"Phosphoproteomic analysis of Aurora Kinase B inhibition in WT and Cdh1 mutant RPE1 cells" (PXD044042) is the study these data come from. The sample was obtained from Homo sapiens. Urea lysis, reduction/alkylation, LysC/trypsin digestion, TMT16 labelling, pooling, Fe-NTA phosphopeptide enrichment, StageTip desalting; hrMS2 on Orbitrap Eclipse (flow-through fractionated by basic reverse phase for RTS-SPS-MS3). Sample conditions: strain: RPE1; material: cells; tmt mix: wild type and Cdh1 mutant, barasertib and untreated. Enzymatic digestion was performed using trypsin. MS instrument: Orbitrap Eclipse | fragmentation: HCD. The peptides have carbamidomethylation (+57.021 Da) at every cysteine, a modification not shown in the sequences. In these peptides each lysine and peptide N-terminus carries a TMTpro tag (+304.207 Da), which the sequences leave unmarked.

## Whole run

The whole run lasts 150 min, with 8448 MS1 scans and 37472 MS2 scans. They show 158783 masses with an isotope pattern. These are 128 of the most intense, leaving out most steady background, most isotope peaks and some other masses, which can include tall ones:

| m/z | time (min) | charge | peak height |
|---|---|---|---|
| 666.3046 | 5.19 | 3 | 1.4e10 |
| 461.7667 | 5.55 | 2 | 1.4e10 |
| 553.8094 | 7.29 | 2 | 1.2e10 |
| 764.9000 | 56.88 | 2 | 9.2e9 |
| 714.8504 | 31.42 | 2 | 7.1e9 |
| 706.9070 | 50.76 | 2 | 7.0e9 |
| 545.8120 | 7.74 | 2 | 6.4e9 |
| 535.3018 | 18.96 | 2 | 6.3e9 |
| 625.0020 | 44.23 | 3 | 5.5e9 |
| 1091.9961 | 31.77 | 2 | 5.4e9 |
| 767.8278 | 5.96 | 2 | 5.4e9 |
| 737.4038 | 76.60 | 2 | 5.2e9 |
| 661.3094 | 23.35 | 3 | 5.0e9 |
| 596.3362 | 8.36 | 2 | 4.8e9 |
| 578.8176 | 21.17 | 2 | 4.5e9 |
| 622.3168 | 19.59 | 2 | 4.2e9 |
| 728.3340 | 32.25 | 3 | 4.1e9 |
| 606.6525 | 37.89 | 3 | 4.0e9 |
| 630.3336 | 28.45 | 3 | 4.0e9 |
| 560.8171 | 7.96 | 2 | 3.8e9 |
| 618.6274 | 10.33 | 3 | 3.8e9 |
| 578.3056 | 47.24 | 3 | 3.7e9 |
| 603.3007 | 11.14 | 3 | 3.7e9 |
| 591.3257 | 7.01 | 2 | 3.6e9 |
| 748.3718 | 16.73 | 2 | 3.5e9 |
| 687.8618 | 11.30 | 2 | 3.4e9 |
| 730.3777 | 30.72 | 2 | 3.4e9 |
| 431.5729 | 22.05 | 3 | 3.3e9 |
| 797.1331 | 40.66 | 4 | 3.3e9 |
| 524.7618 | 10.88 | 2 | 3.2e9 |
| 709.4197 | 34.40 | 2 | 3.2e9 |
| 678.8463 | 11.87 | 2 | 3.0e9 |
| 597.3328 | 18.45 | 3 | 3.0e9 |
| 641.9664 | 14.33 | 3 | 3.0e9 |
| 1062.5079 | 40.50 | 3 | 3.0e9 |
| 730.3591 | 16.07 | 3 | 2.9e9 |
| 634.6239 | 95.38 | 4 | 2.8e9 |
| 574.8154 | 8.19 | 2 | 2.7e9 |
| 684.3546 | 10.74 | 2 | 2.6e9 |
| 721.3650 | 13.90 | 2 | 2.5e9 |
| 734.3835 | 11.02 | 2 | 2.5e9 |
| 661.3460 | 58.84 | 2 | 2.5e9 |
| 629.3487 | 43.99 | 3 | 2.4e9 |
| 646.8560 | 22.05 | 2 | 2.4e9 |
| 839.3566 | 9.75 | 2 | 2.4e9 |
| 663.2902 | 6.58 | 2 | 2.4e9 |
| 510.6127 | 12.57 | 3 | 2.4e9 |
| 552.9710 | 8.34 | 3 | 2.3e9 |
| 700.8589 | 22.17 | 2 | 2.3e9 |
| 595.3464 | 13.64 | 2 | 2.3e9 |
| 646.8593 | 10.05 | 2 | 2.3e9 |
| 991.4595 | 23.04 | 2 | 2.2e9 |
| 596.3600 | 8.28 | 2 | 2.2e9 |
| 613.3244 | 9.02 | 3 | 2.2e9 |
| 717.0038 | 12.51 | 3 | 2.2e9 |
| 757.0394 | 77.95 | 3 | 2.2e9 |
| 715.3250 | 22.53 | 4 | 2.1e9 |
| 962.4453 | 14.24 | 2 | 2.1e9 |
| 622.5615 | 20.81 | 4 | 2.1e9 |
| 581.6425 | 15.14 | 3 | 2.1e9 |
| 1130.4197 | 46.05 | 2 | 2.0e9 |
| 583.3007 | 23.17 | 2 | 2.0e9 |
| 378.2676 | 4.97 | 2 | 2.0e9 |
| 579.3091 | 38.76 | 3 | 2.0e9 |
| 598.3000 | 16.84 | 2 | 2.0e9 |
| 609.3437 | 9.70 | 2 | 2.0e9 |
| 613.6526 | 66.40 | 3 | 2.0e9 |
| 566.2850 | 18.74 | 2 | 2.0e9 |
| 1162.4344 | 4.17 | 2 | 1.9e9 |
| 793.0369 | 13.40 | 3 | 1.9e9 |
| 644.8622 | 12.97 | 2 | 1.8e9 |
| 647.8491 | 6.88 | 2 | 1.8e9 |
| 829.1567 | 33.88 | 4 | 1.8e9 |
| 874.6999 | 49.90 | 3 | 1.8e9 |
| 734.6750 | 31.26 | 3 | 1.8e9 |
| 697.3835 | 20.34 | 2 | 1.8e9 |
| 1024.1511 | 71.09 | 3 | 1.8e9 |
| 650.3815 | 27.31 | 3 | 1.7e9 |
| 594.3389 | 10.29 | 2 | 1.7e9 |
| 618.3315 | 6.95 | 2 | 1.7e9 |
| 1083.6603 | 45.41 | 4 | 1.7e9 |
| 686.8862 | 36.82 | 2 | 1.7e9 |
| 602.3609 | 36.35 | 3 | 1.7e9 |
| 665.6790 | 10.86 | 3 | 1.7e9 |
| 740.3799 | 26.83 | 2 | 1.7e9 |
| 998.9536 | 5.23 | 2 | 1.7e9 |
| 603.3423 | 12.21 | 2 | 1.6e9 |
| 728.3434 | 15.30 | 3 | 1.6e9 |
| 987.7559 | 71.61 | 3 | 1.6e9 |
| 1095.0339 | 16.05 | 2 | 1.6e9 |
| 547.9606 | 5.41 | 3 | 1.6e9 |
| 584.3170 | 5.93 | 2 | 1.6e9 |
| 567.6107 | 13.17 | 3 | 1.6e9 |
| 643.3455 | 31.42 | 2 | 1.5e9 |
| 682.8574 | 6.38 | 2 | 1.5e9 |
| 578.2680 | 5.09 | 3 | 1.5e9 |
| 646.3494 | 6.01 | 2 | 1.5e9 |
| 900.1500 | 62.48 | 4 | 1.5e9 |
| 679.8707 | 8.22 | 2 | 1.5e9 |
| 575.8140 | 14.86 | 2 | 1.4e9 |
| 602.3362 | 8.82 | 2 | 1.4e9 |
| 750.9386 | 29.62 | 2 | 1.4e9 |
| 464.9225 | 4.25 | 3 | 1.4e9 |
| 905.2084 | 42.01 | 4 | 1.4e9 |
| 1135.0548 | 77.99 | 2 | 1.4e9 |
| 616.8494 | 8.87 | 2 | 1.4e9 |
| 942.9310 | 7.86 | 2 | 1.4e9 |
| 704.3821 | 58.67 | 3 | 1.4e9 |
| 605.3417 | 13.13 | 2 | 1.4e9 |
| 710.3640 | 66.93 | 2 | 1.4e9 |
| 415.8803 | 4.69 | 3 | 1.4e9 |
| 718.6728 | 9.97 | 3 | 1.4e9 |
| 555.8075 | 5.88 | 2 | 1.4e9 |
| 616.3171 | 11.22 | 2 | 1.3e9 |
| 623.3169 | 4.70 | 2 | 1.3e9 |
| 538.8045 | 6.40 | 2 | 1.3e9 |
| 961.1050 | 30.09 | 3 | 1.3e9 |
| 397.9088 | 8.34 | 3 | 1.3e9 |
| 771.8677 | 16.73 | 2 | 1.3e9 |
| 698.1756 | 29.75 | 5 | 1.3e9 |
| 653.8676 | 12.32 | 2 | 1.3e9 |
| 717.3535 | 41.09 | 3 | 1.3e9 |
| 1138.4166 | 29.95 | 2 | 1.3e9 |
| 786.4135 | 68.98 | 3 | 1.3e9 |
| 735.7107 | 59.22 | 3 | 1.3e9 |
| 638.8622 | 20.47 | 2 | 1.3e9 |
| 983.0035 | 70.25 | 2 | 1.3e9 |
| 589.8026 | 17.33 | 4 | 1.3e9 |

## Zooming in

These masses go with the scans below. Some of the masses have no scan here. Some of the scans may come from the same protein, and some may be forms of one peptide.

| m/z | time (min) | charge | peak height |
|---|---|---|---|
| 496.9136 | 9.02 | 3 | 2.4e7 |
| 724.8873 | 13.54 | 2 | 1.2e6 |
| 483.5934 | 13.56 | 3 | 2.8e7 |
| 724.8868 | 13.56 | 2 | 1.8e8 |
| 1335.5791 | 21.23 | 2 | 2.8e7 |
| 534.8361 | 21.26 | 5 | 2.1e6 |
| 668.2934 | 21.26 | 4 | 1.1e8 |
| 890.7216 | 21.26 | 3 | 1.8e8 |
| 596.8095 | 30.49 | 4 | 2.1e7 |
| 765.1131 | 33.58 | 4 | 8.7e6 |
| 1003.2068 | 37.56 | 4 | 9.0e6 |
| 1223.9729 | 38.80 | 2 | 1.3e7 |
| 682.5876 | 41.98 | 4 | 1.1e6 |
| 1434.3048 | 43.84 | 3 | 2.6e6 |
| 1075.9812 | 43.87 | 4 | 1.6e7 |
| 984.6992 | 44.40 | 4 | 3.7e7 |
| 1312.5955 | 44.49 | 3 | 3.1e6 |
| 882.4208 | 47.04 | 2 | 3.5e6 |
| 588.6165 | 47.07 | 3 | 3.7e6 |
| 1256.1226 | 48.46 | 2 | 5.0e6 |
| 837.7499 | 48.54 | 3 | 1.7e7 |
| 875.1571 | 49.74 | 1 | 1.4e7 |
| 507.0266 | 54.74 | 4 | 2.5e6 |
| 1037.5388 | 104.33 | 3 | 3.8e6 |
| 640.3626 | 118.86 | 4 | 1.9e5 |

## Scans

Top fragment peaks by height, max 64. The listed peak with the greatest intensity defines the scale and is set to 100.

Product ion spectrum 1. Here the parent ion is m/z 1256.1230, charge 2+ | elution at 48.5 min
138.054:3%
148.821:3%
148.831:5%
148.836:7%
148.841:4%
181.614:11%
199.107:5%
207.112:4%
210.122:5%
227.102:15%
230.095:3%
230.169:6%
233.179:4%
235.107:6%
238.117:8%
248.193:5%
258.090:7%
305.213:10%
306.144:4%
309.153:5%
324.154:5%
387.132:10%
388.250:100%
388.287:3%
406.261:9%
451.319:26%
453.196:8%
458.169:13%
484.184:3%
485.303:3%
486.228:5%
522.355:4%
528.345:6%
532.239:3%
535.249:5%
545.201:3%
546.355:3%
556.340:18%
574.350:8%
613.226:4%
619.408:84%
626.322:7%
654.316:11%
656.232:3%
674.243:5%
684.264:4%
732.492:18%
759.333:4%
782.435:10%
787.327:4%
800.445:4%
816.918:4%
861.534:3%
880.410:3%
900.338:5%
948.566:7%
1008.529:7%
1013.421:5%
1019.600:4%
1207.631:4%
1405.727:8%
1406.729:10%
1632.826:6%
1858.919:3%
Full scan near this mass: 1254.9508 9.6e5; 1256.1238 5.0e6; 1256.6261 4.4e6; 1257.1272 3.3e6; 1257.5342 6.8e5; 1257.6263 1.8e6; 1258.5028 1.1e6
Best hit: T[Phospho]PAPEPEPCEASELPAK (0.99)
From: Cip1-interacting zinc finger protein (CIZ1, Q9ULV3)
Peak assignments: [(305.213, "cleaved tag"), (306.144, "int PEP-H2O"), (324.154, "int PEP"), (387.132, "int EPC"), (451.319, "y1"), (453.196, "int PEPE"), (458.169, "int PCEA"), (484.184, "int PEPC"), (485.303, "b2-H3PO4"), (486.228, "b1"), (522.355, "y2"), (545.201, "int PCEAS"), (556.340, "b3-H3PO4"), (613.226, "int PEPCE"), (619.408, "y3"), (626.322, "a3"), (654.316, "b3"), (674.243, "int PCEASE"), (684.264, "int PEPCEA"), (732.492, "y4"), (782.435, "b5-H3PO4"), (861.534, "y5"), (880.410, "b5"), (948.566, "y6"), (1008.529, "b7-H3PO4"), (1019.600, "y7"), (1405.727, "y10"), (1406.729, "y10 13C")]

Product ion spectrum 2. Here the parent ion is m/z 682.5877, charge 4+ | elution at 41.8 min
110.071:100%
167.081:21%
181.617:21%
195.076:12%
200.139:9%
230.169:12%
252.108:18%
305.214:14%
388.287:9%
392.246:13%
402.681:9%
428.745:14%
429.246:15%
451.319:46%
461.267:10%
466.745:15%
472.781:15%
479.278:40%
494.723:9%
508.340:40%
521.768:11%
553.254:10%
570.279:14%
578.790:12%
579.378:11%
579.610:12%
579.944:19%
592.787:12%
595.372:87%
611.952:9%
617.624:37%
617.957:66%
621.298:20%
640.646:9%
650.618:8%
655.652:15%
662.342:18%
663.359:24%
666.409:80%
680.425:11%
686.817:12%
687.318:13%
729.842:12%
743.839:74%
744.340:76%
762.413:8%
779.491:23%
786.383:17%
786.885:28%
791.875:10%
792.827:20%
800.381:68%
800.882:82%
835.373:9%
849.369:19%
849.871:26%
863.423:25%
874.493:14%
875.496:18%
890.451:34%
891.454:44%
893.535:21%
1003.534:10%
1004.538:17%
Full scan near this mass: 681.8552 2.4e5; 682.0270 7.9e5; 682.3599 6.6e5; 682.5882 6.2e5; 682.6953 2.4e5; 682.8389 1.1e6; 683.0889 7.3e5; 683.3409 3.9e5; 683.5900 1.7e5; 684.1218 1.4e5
Best hit: SSPSMS[Phospho]PSHGMNIHNLASGK (0.90)
From: Ran-binding protein 9 (RANBP9, Q96S59)
Peak assignments: [(110.071, "Imm-H"), (252.108, "int HN"), (305.214, "cleaved tag"), (392.246, "b1"), (451.319, "y1"), (461.267, "b2-H2O"), (479.278, "b2"), (508.340, "y2"), (592.787, "b9-H3PO4^2"), (595.372, "y3"), (621.298, "b10-H3PO4^2"), (663.359, "b4"), (666.409, "y4"), (686.817, "b11-H3PO4^2"), (687.318, "b11-H3PO4^2 13C"), (743.839, "b12-H3PO4^2"), (744.340, "b12-H3PO4^2 13C"), (779.491, "y5"), (792.827, "b12^2"), (800.381, "b13-H3PO4^2"), (800.882, "b13-H3PO4^2 13C"), (849.369, "b13^2"), (849.871, "b13^2 13C"), (863.423, "b6-H3PO4"), (893.535, "y6")]

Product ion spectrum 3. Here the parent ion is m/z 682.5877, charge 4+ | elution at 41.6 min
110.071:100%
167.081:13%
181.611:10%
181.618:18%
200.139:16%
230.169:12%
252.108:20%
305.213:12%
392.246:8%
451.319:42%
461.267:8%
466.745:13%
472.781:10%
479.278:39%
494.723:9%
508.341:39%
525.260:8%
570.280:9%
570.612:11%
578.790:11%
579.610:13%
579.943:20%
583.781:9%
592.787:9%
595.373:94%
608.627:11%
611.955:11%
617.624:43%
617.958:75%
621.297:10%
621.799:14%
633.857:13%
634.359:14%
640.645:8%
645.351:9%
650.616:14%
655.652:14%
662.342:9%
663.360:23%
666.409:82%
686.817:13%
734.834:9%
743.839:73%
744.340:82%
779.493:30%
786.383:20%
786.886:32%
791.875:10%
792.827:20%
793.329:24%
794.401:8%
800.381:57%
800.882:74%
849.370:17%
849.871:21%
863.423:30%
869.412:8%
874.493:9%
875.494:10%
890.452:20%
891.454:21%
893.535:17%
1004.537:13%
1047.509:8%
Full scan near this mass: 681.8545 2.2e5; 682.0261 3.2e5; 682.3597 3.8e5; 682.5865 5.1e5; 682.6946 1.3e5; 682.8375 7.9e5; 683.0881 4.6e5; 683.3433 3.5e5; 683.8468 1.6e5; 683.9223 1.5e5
Same precursor as scan 2 and at about the same time. Recurring here: that scan's b12^2, b13^2, y1, y2, y3, y4, y5 and y6.
Best hit: SSPSMS[Phospho]PSHGMNIHNLASGK (0.95)
From: Ran-binding protein 9 (RANBP9, Q96S59)
Peak assignments: [(110.071, "Imm-H"), (252.108, "int HN"), (305.213, "cleaved tag"), (392.246, "b1"), (451.319, "y1"), (461.267, "b2-H2O"), (479.278, "b2"), (508.341, "y2"), (592.787, "b9-H3PO4^2"), (595.373, "y3"), (621.297, "b10-H3PO4^2"), (621.799, "b10-H3PO4^2 13C"), (645.351, "b4-H2O"), (663.360, "b4"), (666.409, "y4"), (686.817, "b11-H3PO4^2"), (743.839, "b12-H3PO4^2"), (744.340, "b12-H3PO4^2 13C"), (779.493, "y5"), (792.827, "b12^2"), (793.329, "b12^2 13C"), (794.401, "b5"), (800.381, "b13-H3PO4^2"), (800.882, "b13-H3PO4^2 13C"), (849.370, "b13^2"), (849.871, "b13^2 13C"), (863.423, "b6-H3PO4"), (893.535, "y6"), (1047.509, "b8-H3PO4")]

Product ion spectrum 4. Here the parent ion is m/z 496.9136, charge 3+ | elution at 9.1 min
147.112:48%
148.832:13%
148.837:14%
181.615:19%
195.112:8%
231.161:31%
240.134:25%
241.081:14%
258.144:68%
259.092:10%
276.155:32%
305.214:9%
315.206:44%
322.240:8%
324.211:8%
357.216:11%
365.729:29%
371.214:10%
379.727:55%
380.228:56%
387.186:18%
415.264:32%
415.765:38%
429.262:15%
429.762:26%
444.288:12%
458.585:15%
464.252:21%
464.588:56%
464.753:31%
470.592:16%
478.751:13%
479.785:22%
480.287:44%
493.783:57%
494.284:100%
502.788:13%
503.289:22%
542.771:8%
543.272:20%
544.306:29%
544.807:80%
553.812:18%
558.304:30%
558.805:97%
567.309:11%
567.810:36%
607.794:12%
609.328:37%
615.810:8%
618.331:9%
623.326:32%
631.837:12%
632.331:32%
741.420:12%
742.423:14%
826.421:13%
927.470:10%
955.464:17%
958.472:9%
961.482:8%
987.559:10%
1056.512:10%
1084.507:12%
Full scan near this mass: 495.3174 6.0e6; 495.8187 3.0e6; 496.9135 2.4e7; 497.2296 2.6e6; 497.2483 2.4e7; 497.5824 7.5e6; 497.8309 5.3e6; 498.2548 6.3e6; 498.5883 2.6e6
Best hit: unassigned

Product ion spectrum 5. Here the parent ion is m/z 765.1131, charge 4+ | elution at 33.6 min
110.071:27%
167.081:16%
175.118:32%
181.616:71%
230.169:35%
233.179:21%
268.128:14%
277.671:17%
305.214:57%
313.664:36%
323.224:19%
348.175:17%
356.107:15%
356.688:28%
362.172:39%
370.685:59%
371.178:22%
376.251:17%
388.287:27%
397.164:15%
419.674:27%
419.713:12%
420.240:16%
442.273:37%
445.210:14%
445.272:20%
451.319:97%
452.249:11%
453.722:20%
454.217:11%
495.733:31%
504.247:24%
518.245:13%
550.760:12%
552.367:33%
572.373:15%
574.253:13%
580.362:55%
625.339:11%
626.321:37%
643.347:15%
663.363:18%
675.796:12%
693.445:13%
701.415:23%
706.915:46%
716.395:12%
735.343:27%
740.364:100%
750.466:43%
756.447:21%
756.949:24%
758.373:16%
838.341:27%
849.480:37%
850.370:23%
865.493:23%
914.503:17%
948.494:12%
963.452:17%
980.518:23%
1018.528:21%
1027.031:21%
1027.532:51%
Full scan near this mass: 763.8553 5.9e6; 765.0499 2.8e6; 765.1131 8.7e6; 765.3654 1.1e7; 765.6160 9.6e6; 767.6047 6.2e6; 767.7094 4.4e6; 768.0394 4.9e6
Best hit: HS[Phospho]DNPS[Phospho]EEGEVKDDGLEK (0.99)
From: Chromodomain-helicase-DNA-binding protein 2 (CHD2, O14647)
Peak assignments: [(110.071, "Imm-H"), (305.214, "cleaved tag"), (313.664, "b3-H3PO4^2"), (370.685, "b4-H3PO4^2"), (419.674, "b4^2"), (442.273, "b1"), (451.319, "y1"), (580.362, "y2"), (626.321, "b3-H3PO4"), (663.363, "int KDD"), (693.445, "y3"), (706.915, "y7^2"), (740.364, "b4-H3PO4"), (750.466, "y4"), (756.447, "y8^2"), (756.949, "y8^2 13C"), (838.341, "b4"), (849.480, "y10^2"), (865.493, "y5"), (980.518, "y6")]

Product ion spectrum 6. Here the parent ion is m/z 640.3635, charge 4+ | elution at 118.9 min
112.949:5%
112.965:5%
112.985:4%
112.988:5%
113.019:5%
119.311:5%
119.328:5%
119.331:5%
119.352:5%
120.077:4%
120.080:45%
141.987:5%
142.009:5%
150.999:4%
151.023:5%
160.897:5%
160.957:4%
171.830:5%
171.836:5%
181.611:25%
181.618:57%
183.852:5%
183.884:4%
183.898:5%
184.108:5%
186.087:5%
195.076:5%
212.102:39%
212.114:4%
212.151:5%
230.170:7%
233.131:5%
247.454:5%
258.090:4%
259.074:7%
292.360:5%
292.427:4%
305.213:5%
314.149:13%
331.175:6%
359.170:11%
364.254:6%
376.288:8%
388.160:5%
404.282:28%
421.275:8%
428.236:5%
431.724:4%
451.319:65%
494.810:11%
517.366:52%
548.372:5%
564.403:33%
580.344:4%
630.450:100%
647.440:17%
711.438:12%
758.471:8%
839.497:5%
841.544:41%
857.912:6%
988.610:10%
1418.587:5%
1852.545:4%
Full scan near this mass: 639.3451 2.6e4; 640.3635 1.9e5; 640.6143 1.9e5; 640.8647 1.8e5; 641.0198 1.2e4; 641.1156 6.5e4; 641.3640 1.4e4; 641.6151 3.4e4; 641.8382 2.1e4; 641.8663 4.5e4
Best hit: VILPNFLANGGDGFQM[Oxidation]IK (0.99)
From: 5'-nucleotidase (NT5E, P21589)
Peak assignments: [(120.080, "Imm-F"), (184.108, "int PN-CO"), (186.087, "int AN"), (212.102, "int PN"), (305.213, "cleaved tag"), (359.170, "int PNF"), (376.288, "a1"), (404.282, "b1"), (451.319, "y1"), (517.366, "b2"), (564.403, "y2"), (630.450, "b3"), (647.440, "y3-CH4SO"), (711.438, "y3"), (839.497, "y4"), (841.544, "b5"), (988.610, "b6")]

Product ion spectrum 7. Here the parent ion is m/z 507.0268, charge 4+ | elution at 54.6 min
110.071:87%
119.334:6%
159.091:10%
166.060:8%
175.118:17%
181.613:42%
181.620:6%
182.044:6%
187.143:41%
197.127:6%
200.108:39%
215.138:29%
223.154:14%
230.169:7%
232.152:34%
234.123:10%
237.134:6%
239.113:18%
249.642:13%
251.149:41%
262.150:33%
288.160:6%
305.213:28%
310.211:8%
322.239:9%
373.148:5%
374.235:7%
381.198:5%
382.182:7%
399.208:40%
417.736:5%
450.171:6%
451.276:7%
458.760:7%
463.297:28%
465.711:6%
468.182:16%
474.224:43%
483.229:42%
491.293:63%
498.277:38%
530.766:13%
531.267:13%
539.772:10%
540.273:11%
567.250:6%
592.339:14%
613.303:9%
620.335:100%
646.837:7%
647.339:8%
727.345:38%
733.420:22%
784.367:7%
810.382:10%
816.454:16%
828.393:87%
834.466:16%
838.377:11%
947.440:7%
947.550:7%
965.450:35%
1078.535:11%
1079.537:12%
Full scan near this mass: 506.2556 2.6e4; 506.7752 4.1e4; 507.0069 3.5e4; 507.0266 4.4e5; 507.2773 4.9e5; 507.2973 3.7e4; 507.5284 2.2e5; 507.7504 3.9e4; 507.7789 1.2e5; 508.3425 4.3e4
Best hit: WELTILHTNDVHSR (0.99)
From: 5'-nucleotidase (NT5E, P21589)
Peak assignments: [(110.071, "Imm-H"), (159.091, "Imm-W"), (175.118, "y1"), (187.143, "int LT-CO"), (197.127, "int LT-H2O"), (200.108, "y3^2"), (215.138, "int LT"), (223.154, "int LH-CO"), (237.134, "int VH"), (239.113, "int HT"), (249.642, "y4^2"), (251.149, "int LH"), (262.150, "y2"), (305.213, "cleaved tag"), (381.198, "y3-H2O"), (382.182, "y3-NH3"), (399.208, "y3"), (463.297, "a1"), (468.182, "int HTND"), (474.224, "y8-H2O^2"), (483.229, "y8^2"), (491.293, "b1"), (498.277, "y4"), (530.766, "y9-H2O^2"), (531.267, "y9-H2O^2 13C"), (539.772, "y9^2"), (540.273, "y9^2 13C"), (592.339, "a2"), (613.303, "y5"), (620.335, "b2"), (646.837, "y11^2"), (647.339, "y11^2 13C"), (727.345, "y6"), (733.420, "b3"), (810.382, "y7-H2O"), (816.454, "b4-H2O"), (828.393, "y7"), (834.466, "b4"), (947.440, "y8-H2O"), (947.550, "b5"), (965.450, "y8"), (1078.535, "y9"), (1079.537, "y9 13C")]

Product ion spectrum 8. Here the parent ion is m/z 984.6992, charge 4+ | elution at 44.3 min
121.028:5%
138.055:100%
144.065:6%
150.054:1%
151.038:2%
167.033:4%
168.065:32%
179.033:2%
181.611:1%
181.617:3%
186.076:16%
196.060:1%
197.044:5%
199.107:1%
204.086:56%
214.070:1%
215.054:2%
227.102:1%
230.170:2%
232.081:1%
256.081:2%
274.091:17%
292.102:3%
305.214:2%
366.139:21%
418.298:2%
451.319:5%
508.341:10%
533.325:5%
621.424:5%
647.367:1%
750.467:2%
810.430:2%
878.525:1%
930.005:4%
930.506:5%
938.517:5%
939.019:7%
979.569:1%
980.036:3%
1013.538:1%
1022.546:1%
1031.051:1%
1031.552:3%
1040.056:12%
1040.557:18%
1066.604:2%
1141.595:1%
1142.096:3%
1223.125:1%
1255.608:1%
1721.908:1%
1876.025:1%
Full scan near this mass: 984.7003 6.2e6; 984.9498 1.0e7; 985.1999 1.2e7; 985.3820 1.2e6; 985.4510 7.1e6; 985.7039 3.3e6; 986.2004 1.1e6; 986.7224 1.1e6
Best hit: LDNYSTQELGK with an N-glycan of about 2060 Da, composition not settled (0.90)
From: 5'-nucleotidase (NT5E, P21589)
Peak assignments: [(138.055, "HexNAc fragment oxonium"), (144.065, "HexNAc fragment oxonium"), (168.065, "HexNAc-2H2O oxonium"), (186.076, "HexNAc-H2O oxonium"), (204.086, "HexNAc oxonium"), (274.091, "NeuAc-H2O oxonium"), (292.102, "NeuAc oxonium"), (305.214, "cleaved tag"), (366.139, "HexHexNAc oxonium"), (418.298, "b1"), (451.319, "y1"), (508.341, "y2"), (533.325, "b2"), (621.424, "y3"), (647.367, "b3"), (750.467, "y4"), (810.430, "b4"), (878.525, "y5"), (938.517, "Y0^2"), (939.019, "Y0^2 13C"), (979.569, "y6"), (1040.056, "Y1^2"), (1040.557, "Y1^2 13C"), (1066.604, "y7"), (1141.595, "Y2^2"), (1142.096, "Y2^2 13C"), (1255.608, "b8"), (1876.025, "Y0")]

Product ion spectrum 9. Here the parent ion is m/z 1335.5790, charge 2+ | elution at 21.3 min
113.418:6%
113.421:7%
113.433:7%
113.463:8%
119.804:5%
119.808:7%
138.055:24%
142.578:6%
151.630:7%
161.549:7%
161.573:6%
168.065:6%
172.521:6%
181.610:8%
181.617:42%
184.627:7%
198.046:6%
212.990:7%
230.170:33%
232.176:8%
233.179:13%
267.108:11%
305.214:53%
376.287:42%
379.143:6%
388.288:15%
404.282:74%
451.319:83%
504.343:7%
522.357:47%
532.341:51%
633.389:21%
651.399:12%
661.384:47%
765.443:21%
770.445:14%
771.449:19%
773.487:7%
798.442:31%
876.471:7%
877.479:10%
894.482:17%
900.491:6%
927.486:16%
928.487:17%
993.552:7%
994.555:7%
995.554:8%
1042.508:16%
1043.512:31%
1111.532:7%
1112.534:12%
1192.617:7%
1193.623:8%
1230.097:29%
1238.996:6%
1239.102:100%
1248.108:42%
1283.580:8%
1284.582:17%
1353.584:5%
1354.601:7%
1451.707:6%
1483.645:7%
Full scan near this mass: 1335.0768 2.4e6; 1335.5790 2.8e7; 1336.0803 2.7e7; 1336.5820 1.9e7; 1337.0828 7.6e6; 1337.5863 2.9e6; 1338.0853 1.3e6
Best hit: VQEHEDS[Phospho]GDS[Phospho]EVENEAK (0.99)
From: U3 small nucleolar RNA-associated protein 18 homolog (UTP18, Q9Y5J1)
Peak assignments: [(267.108, "int EH"), (305.214, "cleaved tag"), (376.287, "a1"), (404.282, "b1"), (451.319, "y1"), (504.343, "a2"), (522.357, "y2"), (532.341, "b2"), (633.389, "a3"), (651.399, "y3"), (661.384, "b3"), (765.443, "y4"), (770.445, "a4"), (798.442, "b4"), (876.471, "y5-H2O"), (894.482, "y5"), (927.486, "b5"), (928.487, "b5 13C"), (993.552, "y6"), (994.555, "y6 13C"), (995.554, "y6 13C2"), (1042.508, "b6"), (1111.532, "b7-H3PO4"), (1283.580, "b9-H3PO4")]

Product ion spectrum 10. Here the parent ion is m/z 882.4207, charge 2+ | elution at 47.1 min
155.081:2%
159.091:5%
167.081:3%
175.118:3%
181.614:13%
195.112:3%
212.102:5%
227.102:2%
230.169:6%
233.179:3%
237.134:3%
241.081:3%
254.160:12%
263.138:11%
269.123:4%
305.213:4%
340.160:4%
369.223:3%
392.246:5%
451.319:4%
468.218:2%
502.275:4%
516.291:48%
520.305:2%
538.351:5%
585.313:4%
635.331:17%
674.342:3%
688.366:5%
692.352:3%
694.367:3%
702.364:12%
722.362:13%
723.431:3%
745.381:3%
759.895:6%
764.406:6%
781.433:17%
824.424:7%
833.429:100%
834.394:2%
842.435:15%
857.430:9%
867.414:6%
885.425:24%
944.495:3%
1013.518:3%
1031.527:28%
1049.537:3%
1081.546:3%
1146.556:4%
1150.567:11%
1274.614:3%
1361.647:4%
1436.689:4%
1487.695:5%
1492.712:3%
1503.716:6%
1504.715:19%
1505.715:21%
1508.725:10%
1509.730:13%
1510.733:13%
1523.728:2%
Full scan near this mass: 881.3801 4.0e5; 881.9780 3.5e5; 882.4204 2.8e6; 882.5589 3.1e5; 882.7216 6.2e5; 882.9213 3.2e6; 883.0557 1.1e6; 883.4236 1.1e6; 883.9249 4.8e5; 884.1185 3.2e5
Best hit: SQDSYPVS[Phospho]PRPF (0.99)
From: Ran-binding protein 9 (RANBP9, Q96S59)
Peak assignments: [(254.160, "int PR"), (263.138, "y2"), (305.213, "cleaved tag"), (392.246, "b1"), (516.291, "y4"), (520.305, "b2"), (585.313, "y5-H3PO4"), (635.331, "b3"), (694.367, "a4"), (702.364, "b10-H3PO4^2"), (722.362, "b4"), (781.433, "y7-H3PO4"), (833.429, "p-H3PO4^2"), (857.430, "a5"), (867.414, "b5-H2O"), (885.425, "b5"), (944.495, "y8-H3PO4"), (1031.527, "y9-H3PO4"), (1081.546, "b7"), (1146.556, "y10-H3PO4"), (1150.567, "b8-H3PO4"), (1274.614, "y11-H3PO4")]

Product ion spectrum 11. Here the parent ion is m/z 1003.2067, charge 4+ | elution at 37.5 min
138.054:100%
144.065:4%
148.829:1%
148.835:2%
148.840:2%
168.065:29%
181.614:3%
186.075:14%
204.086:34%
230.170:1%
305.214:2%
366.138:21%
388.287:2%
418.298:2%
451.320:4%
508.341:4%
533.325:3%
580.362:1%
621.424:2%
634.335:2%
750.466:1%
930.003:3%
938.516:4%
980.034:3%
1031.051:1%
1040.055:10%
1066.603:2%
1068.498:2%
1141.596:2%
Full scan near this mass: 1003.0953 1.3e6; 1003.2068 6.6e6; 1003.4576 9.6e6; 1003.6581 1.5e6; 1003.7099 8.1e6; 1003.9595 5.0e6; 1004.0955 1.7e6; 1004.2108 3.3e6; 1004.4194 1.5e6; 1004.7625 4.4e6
Best hit: LDNYSTQELGK plus an N-glycan near 2134 Da; its composition is open (0.90)
From: 5'-nucleotidase (NT5E, P21589)
Peak assignments: [(138.054, "HexNAc fragment oxonium"), (144.065, "HexNAc fragment oxonium"), (168.065, "HexNAc-2H2O oxonium"), (186.075, "HexNAc-H2O oxonium"), (204.086, "HexNAc oxonium"), (305.214, "cleaved tag"), (366.138, "HexHexNAc oxonium"), (418.298, "b1"), (451.320, "y1"), (508.341, "y2"), (533.325, "b2"), (621.424, "y3"), (750.466, "y4"), (938.516, "Y0^2"), (1040.055, "Y1^2"), (1066.603, "y7"), (1141.596, "Y2^2")]

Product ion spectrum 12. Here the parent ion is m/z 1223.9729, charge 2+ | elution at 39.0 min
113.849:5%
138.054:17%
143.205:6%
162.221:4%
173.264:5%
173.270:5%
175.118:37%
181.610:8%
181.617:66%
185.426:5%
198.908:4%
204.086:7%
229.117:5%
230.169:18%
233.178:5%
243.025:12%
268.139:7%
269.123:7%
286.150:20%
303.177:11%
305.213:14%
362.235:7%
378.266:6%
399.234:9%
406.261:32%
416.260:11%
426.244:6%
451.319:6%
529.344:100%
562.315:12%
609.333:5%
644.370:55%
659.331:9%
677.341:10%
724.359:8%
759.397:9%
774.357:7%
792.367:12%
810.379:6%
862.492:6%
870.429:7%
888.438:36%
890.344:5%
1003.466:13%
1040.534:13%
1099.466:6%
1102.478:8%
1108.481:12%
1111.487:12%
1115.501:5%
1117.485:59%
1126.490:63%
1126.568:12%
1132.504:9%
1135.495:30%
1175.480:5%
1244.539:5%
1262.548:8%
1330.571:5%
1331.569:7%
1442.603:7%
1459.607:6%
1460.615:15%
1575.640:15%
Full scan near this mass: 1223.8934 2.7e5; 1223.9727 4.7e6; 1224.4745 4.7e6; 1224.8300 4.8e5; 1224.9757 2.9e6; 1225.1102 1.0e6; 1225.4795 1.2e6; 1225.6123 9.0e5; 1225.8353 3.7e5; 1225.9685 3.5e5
Best hit: TSS[Phospho]DDES[Phospho]EEDEDDLLQR (0.70) / TS[Phospho]SDDES[Phospho]EEDEDDLLQR (0.25)
Same sequence; the site is what is uncertain.
From: U3 small nucleolar RNA-associated protein 18 homolog (UTP18, Q9Y5J1)
Peak assignments (best match): [(175.118, "y1"), (229.117, "int DL"), (286.150, "y2-NH3"), (303.177, "y2"), (305.213, "cleaved tag"), (378.266, "a1"), (399.234, "y3-NH3"), (406.261, "b1"), (416.260, "y3"), (529.344, "y4"), (562.315, "b3-H3PO4"), (644.370, "y5"), (677.341, "b4-H3PO4"), (759.397, "y6"), (792.367, "b5-H3PO4"), (870.429, "y7-H2O"), (888.438, "y7"), (890.344, "b5"), (1003.466, "y8"), (1132.504, "y9"), (1330.571, "y11-H3PO4"), (1331.569, "y11-H3PO4 13C"), (1459.607, "y12-H3PO4")]

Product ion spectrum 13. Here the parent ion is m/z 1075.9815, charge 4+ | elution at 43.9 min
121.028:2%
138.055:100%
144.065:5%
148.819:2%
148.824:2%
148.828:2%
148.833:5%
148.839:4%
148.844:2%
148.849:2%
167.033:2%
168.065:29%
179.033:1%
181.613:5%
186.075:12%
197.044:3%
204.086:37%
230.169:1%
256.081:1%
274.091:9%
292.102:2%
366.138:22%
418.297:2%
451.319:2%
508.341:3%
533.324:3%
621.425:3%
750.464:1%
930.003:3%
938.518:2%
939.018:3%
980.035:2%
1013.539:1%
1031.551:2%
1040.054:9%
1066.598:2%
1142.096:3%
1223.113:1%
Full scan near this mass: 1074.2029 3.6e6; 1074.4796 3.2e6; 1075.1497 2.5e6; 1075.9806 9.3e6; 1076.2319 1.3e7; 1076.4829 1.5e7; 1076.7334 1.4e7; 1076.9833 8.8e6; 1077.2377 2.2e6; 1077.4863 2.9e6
Best hit: LDNYSTQELGK with an N-glycan of about 2425 Da, composition not settled (0.90)
From: 5'-nucleotidase (NT5E, P21589)
Peak assignments: [(138.055, "HexNAc fragment oxonium"), (144.065, "HexNAc fragment oxonium"), (168.065, "HexNAc-2H2O oxonium"), (186.075, "HexNAc-H2O oxonium"), (204.086, "HexNAc oxonium"), (274.091, "NeuAc-H2O oxonium"), (292.102, "NeuAc oxonium"), (366.138, "HexHexNAc oxonium"), (418.297, "b1"), (451.319, "y1"), (508.341, "y2"), (533.324, "b2"), (621.425, "y3"), (750.464, "y4"), (938.518, "Y0^2"), (939.018, "Y0^2 13C"), (1040.054, "Y1^2"), (1066.598, "y7")]

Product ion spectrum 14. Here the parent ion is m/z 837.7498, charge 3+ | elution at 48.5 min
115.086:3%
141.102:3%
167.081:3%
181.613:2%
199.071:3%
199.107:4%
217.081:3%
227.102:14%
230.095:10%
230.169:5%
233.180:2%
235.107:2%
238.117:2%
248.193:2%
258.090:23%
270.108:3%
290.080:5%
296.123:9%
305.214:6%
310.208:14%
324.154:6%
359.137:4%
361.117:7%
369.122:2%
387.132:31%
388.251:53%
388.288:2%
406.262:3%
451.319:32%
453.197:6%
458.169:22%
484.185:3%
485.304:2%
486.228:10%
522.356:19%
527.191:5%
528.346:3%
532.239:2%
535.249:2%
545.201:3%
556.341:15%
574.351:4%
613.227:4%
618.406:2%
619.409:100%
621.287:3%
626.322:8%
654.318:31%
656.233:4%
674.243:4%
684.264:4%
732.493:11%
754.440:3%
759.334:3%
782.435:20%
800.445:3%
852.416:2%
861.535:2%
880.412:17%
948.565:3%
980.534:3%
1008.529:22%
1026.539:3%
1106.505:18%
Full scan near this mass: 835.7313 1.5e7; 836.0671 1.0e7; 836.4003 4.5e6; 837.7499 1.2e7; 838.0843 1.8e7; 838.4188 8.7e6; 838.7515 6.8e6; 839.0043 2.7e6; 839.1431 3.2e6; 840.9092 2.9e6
Same neutral mass as scan 1, in a different charge state and at about the same time. Shared peaks include that scan's b3, b5, y1, y2, y3, y4, y5 and y6.
Best hit: T[Phospho]PAPEPEPCEASELPAK (0.99)
From: Cip1-interacting zinc finger protein (CIZ1, Q9ULV3)
Peak assignments: [(199.071, "int SE-H2O"), (199.107, "int PE-CO"), (217.081, "int SE"), (227.102, "int PE"), (230.095, "int PC-CO"), (258.090, "int PC"), (290.080, "int CE"), (305.214, "cleaved tag"), (310.208, "y3^2"), (324.154, "int PEP"), (361.117, "int CEA"), (369.122, "int EPC-H2O"), (387.132, "int EPC"), (451.319, "y1"), (453.197, "int PEPE"), (458.169, "int PCEA"), (484.185, "int PEPC"), (485.304, "b2-H3PO4"), (486.228, "b1"), (522.356, "y2"), (545.201, "int PCEAS"), (556.341, "b3-H3PO4"), (613.227, "int PEPCE"), (619.409, "y3"), (621.287, "int PAPEPE"), (626.322, "a3"), (654.318, "b3"), (674.243, "int PCEASE"), (684.264, "int PEPCEA"), (732.493, "y4"), (782.435, "b5-H3PO4"), (852.416, "a5"), (861.535, "y5"), (880.412, "b5"), (948.565, "y6"), (1008.529, "b7-H3PO4"), (1106.505, "b7")]

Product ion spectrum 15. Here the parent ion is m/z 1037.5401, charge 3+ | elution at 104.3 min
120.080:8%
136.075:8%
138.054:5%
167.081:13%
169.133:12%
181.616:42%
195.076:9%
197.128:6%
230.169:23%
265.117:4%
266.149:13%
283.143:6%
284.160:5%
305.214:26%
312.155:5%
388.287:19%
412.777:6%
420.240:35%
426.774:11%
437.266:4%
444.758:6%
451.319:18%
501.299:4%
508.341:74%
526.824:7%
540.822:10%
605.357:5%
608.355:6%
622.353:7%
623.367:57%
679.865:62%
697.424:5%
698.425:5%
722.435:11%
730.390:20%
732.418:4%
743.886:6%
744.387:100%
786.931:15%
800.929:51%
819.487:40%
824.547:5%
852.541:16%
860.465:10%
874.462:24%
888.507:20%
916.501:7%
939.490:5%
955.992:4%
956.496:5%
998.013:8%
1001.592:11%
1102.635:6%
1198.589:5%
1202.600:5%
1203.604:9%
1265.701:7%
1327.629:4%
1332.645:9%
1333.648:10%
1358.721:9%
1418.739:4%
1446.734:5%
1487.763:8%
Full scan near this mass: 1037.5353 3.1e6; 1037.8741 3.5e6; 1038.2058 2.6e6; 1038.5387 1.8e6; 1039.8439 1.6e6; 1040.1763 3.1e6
Best hit: DKPMYDEIFYTLS[Phospho]PVDGK (0.99)
From: EH domain-containing protein 3 (EHD3, Q9NZN3)
Peak assignments: [(120.080, "Imm-F"), (136.075, "Imm-Y"), (169.133, "int PV-CO"), (197.128, "int PV"), (265.117, "int YT"), (305.214, "cleaved tag"), (312.155, "int PVD"), (420.240, "b1"), (426.774, "b2^2"), (444.758, "y6-H3PO4^2"), (451.319, "y1"), (501.299, "y7-H3PO4^2"), (508.341, "y2"), (540.822, "b4^2"), (605.357, "y3-H2O"), (622.353, "b5^2"), (623.367, "y3"), (679.865, "b6^2"), (722.435, "y4"), (744.387, "b7^2"), (800.929, "b8^2"), (819.487, "y5"), (824.547, "a2"), (852.541, "b2"), (874.462, "b9^2"), (888.507, "y6-H3PO4"), (955.992, "b10^2"), (956.496, "b10^2 13C"), (998.013, "b11-NH3^2"), (1001.592, "y7-H3PO4"), (1102.635, "y8-H3PO4"), (1265.701, "y9-H3PO4"), (1358.721, "b6"), (1487.763, "b7")]

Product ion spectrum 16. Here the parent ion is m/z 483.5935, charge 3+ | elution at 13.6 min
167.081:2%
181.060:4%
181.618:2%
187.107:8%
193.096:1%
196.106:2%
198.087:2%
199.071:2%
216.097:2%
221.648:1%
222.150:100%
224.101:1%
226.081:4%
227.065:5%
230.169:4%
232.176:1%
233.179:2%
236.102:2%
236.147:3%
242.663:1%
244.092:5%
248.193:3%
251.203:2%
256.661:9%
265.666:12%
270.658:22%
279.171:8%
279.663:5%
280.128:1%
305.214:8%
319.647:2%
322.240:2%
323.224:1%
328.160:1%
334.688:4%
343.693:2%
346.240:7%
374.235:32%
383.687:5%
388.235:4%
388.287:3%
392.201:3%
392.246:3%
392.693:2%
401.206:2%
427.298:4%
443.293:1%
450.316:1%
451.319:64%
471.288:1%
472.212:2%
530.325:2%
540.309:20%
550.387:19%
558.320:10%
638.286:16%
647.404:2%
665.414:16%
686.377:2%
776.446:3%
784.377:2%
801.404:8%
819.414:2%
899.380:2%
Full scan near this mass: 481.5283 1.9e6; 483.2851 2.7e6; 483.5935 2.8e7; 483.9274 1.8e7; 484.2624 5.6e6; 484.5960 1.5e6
Best hit: S[Phospho]PSQDVK (0.99)
From: Zinc finger MIZ domain-containing protein 1 (ZMIZ1, Q9ULJ6) (or a close relative)
Peak assignments: [(305.214, "cleaved tag"), (388.235, "y4-H2O^2"), (451.319, "y1"), (471.288, "b2-H3PO4"), (472.212, "b1"), (550.387, "y2"), (558.320, "b3-H3PO4"), (638.286, "b3-H2O"), (647.404, "y3-H2O"), (665.414, "y3"), (686.377, "b4-H3PO4"), (776.446, "y4-NH3"), (801.404, "b5-H3PO4"), (899.380, "b5")]

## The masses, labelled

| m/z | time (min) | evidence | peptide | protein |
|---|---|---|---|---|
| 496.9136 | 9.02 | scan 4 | unassigned | - |
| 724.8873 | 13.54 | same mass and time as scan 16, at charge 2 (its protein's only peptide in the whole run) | S[Phospho]PSQDVK | ZMIZ1 (or a close relative) (rests on one peptide) |
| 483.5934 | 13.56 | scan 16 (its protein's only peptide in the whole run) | S[Phospho]PSQDVK | ZMIZ1 (or a close relative) (rests on one peptide) |
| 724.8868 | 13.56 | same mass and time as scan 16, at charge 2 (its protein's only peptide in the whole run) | S[Phospho]PSQDVK | ZMIZ1 (or a close relative) (rests on one peptide) |
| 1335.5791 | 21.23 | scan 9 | VQEHEDS[Phospho]GDS[Phospho]EVENEAK | UTP18 |
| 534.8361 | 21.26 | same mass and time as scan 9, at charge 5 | VQEHEDS[Phospho]GDS[Phospho]EVENEAK | UTP18 |
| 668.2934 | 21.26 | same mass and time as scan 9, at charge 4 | VQEHEDS[Phospho]GDS[Phospho]EVENEAK | UTP18 |
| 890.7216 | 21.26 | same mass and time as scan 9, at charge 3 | VQEHEDS[Phospho]GDS[Phospho]EVENEAK | UTP18 |
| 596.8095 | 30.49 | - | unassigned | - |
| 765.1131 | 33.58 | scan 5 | HS[Phospho]DNPS[Phospho]EEGEVKDDGLEK | CHD2 |
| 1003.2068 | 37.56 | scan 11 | LDNYSTQELGK carrying about 2134 Da of N-glycan of unsettled composition | NT5E |
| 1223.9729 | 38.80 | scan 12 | TSS[Phospho]DDES[Phospho]EEDEDDLLQR (site uncertain) | UTP18 |
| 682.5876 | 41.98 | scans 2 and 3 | SSPSMS[Phospho]PSHGMNIHNLASGK | RANBP9 |
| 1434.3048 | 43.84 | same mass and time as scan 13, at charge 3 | LDNYSTQELGK plus an N-glycan near 2425 Da; its composition is open | NT5E |
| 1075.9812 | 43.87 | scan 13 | LDNYSTQELGK, glycosylated (about 2425 Da of glycan, composition uncertain) | NT5E |
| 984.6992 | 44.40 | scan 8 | LDNYSTQELGK, glycosylated (about 2060 Da of glycan, composition uncertain) | NT5E |
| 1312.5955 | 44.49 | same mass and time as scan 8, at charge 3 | LDNYSTQELGK carrying about 2060 Da of N-glycan of unsettled composition | NT5E |
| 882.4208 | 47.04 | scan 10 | SQDSYPVS[Phospho]PRPF | RANBP9 |
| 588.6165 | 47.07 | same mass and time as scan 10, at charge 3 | SQDSYPVS[Phospho]PRPF | RANBP9 |
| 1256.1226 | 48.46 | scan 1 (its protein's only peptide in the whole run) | T[Phospho]PAPEPEPCEASELPAK | CIZ1 (rests on one peptide) |
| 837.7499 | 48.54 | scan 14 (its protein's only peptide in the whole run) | T[Phospho]PAPEPEPCEASELPAK | CIZ1 (rests on one peptide) |
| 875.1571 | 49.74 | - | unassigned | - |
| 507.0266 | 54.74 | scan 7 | WELTILHTNDVHSR | NT5E |
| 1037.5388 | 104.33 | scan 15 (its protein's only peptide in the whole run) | DKPMYDEIFYTLS[Phospho]PVDGK | EHD3 (rests on one peptide) |
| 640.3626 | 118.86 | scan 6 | VILPNFLANGGDGFQM[Oxidation]IK | NT5E |

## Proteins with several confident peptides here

- Scans 2, 3 and 10: 2 peptides of Ran-binding protein 9 (RANBP9, Q96S59). These scans cover residues 470-501 of its 729 residues.
- Scans 6, 7, 8, 11 and 13: 3 peptides of 5'-nucleotidase (NT5E, P21589). These scans cover residues 27-40, 331-341 and 495-512 of its 574 residues.
- Scans 9 and 12: 2 peptides of U3 small nucleolar RNA-associated protein 18 homolog (UTP18, Q9Y5J1). These scans cover residues 115-131 and 204-220 of its 556 residues.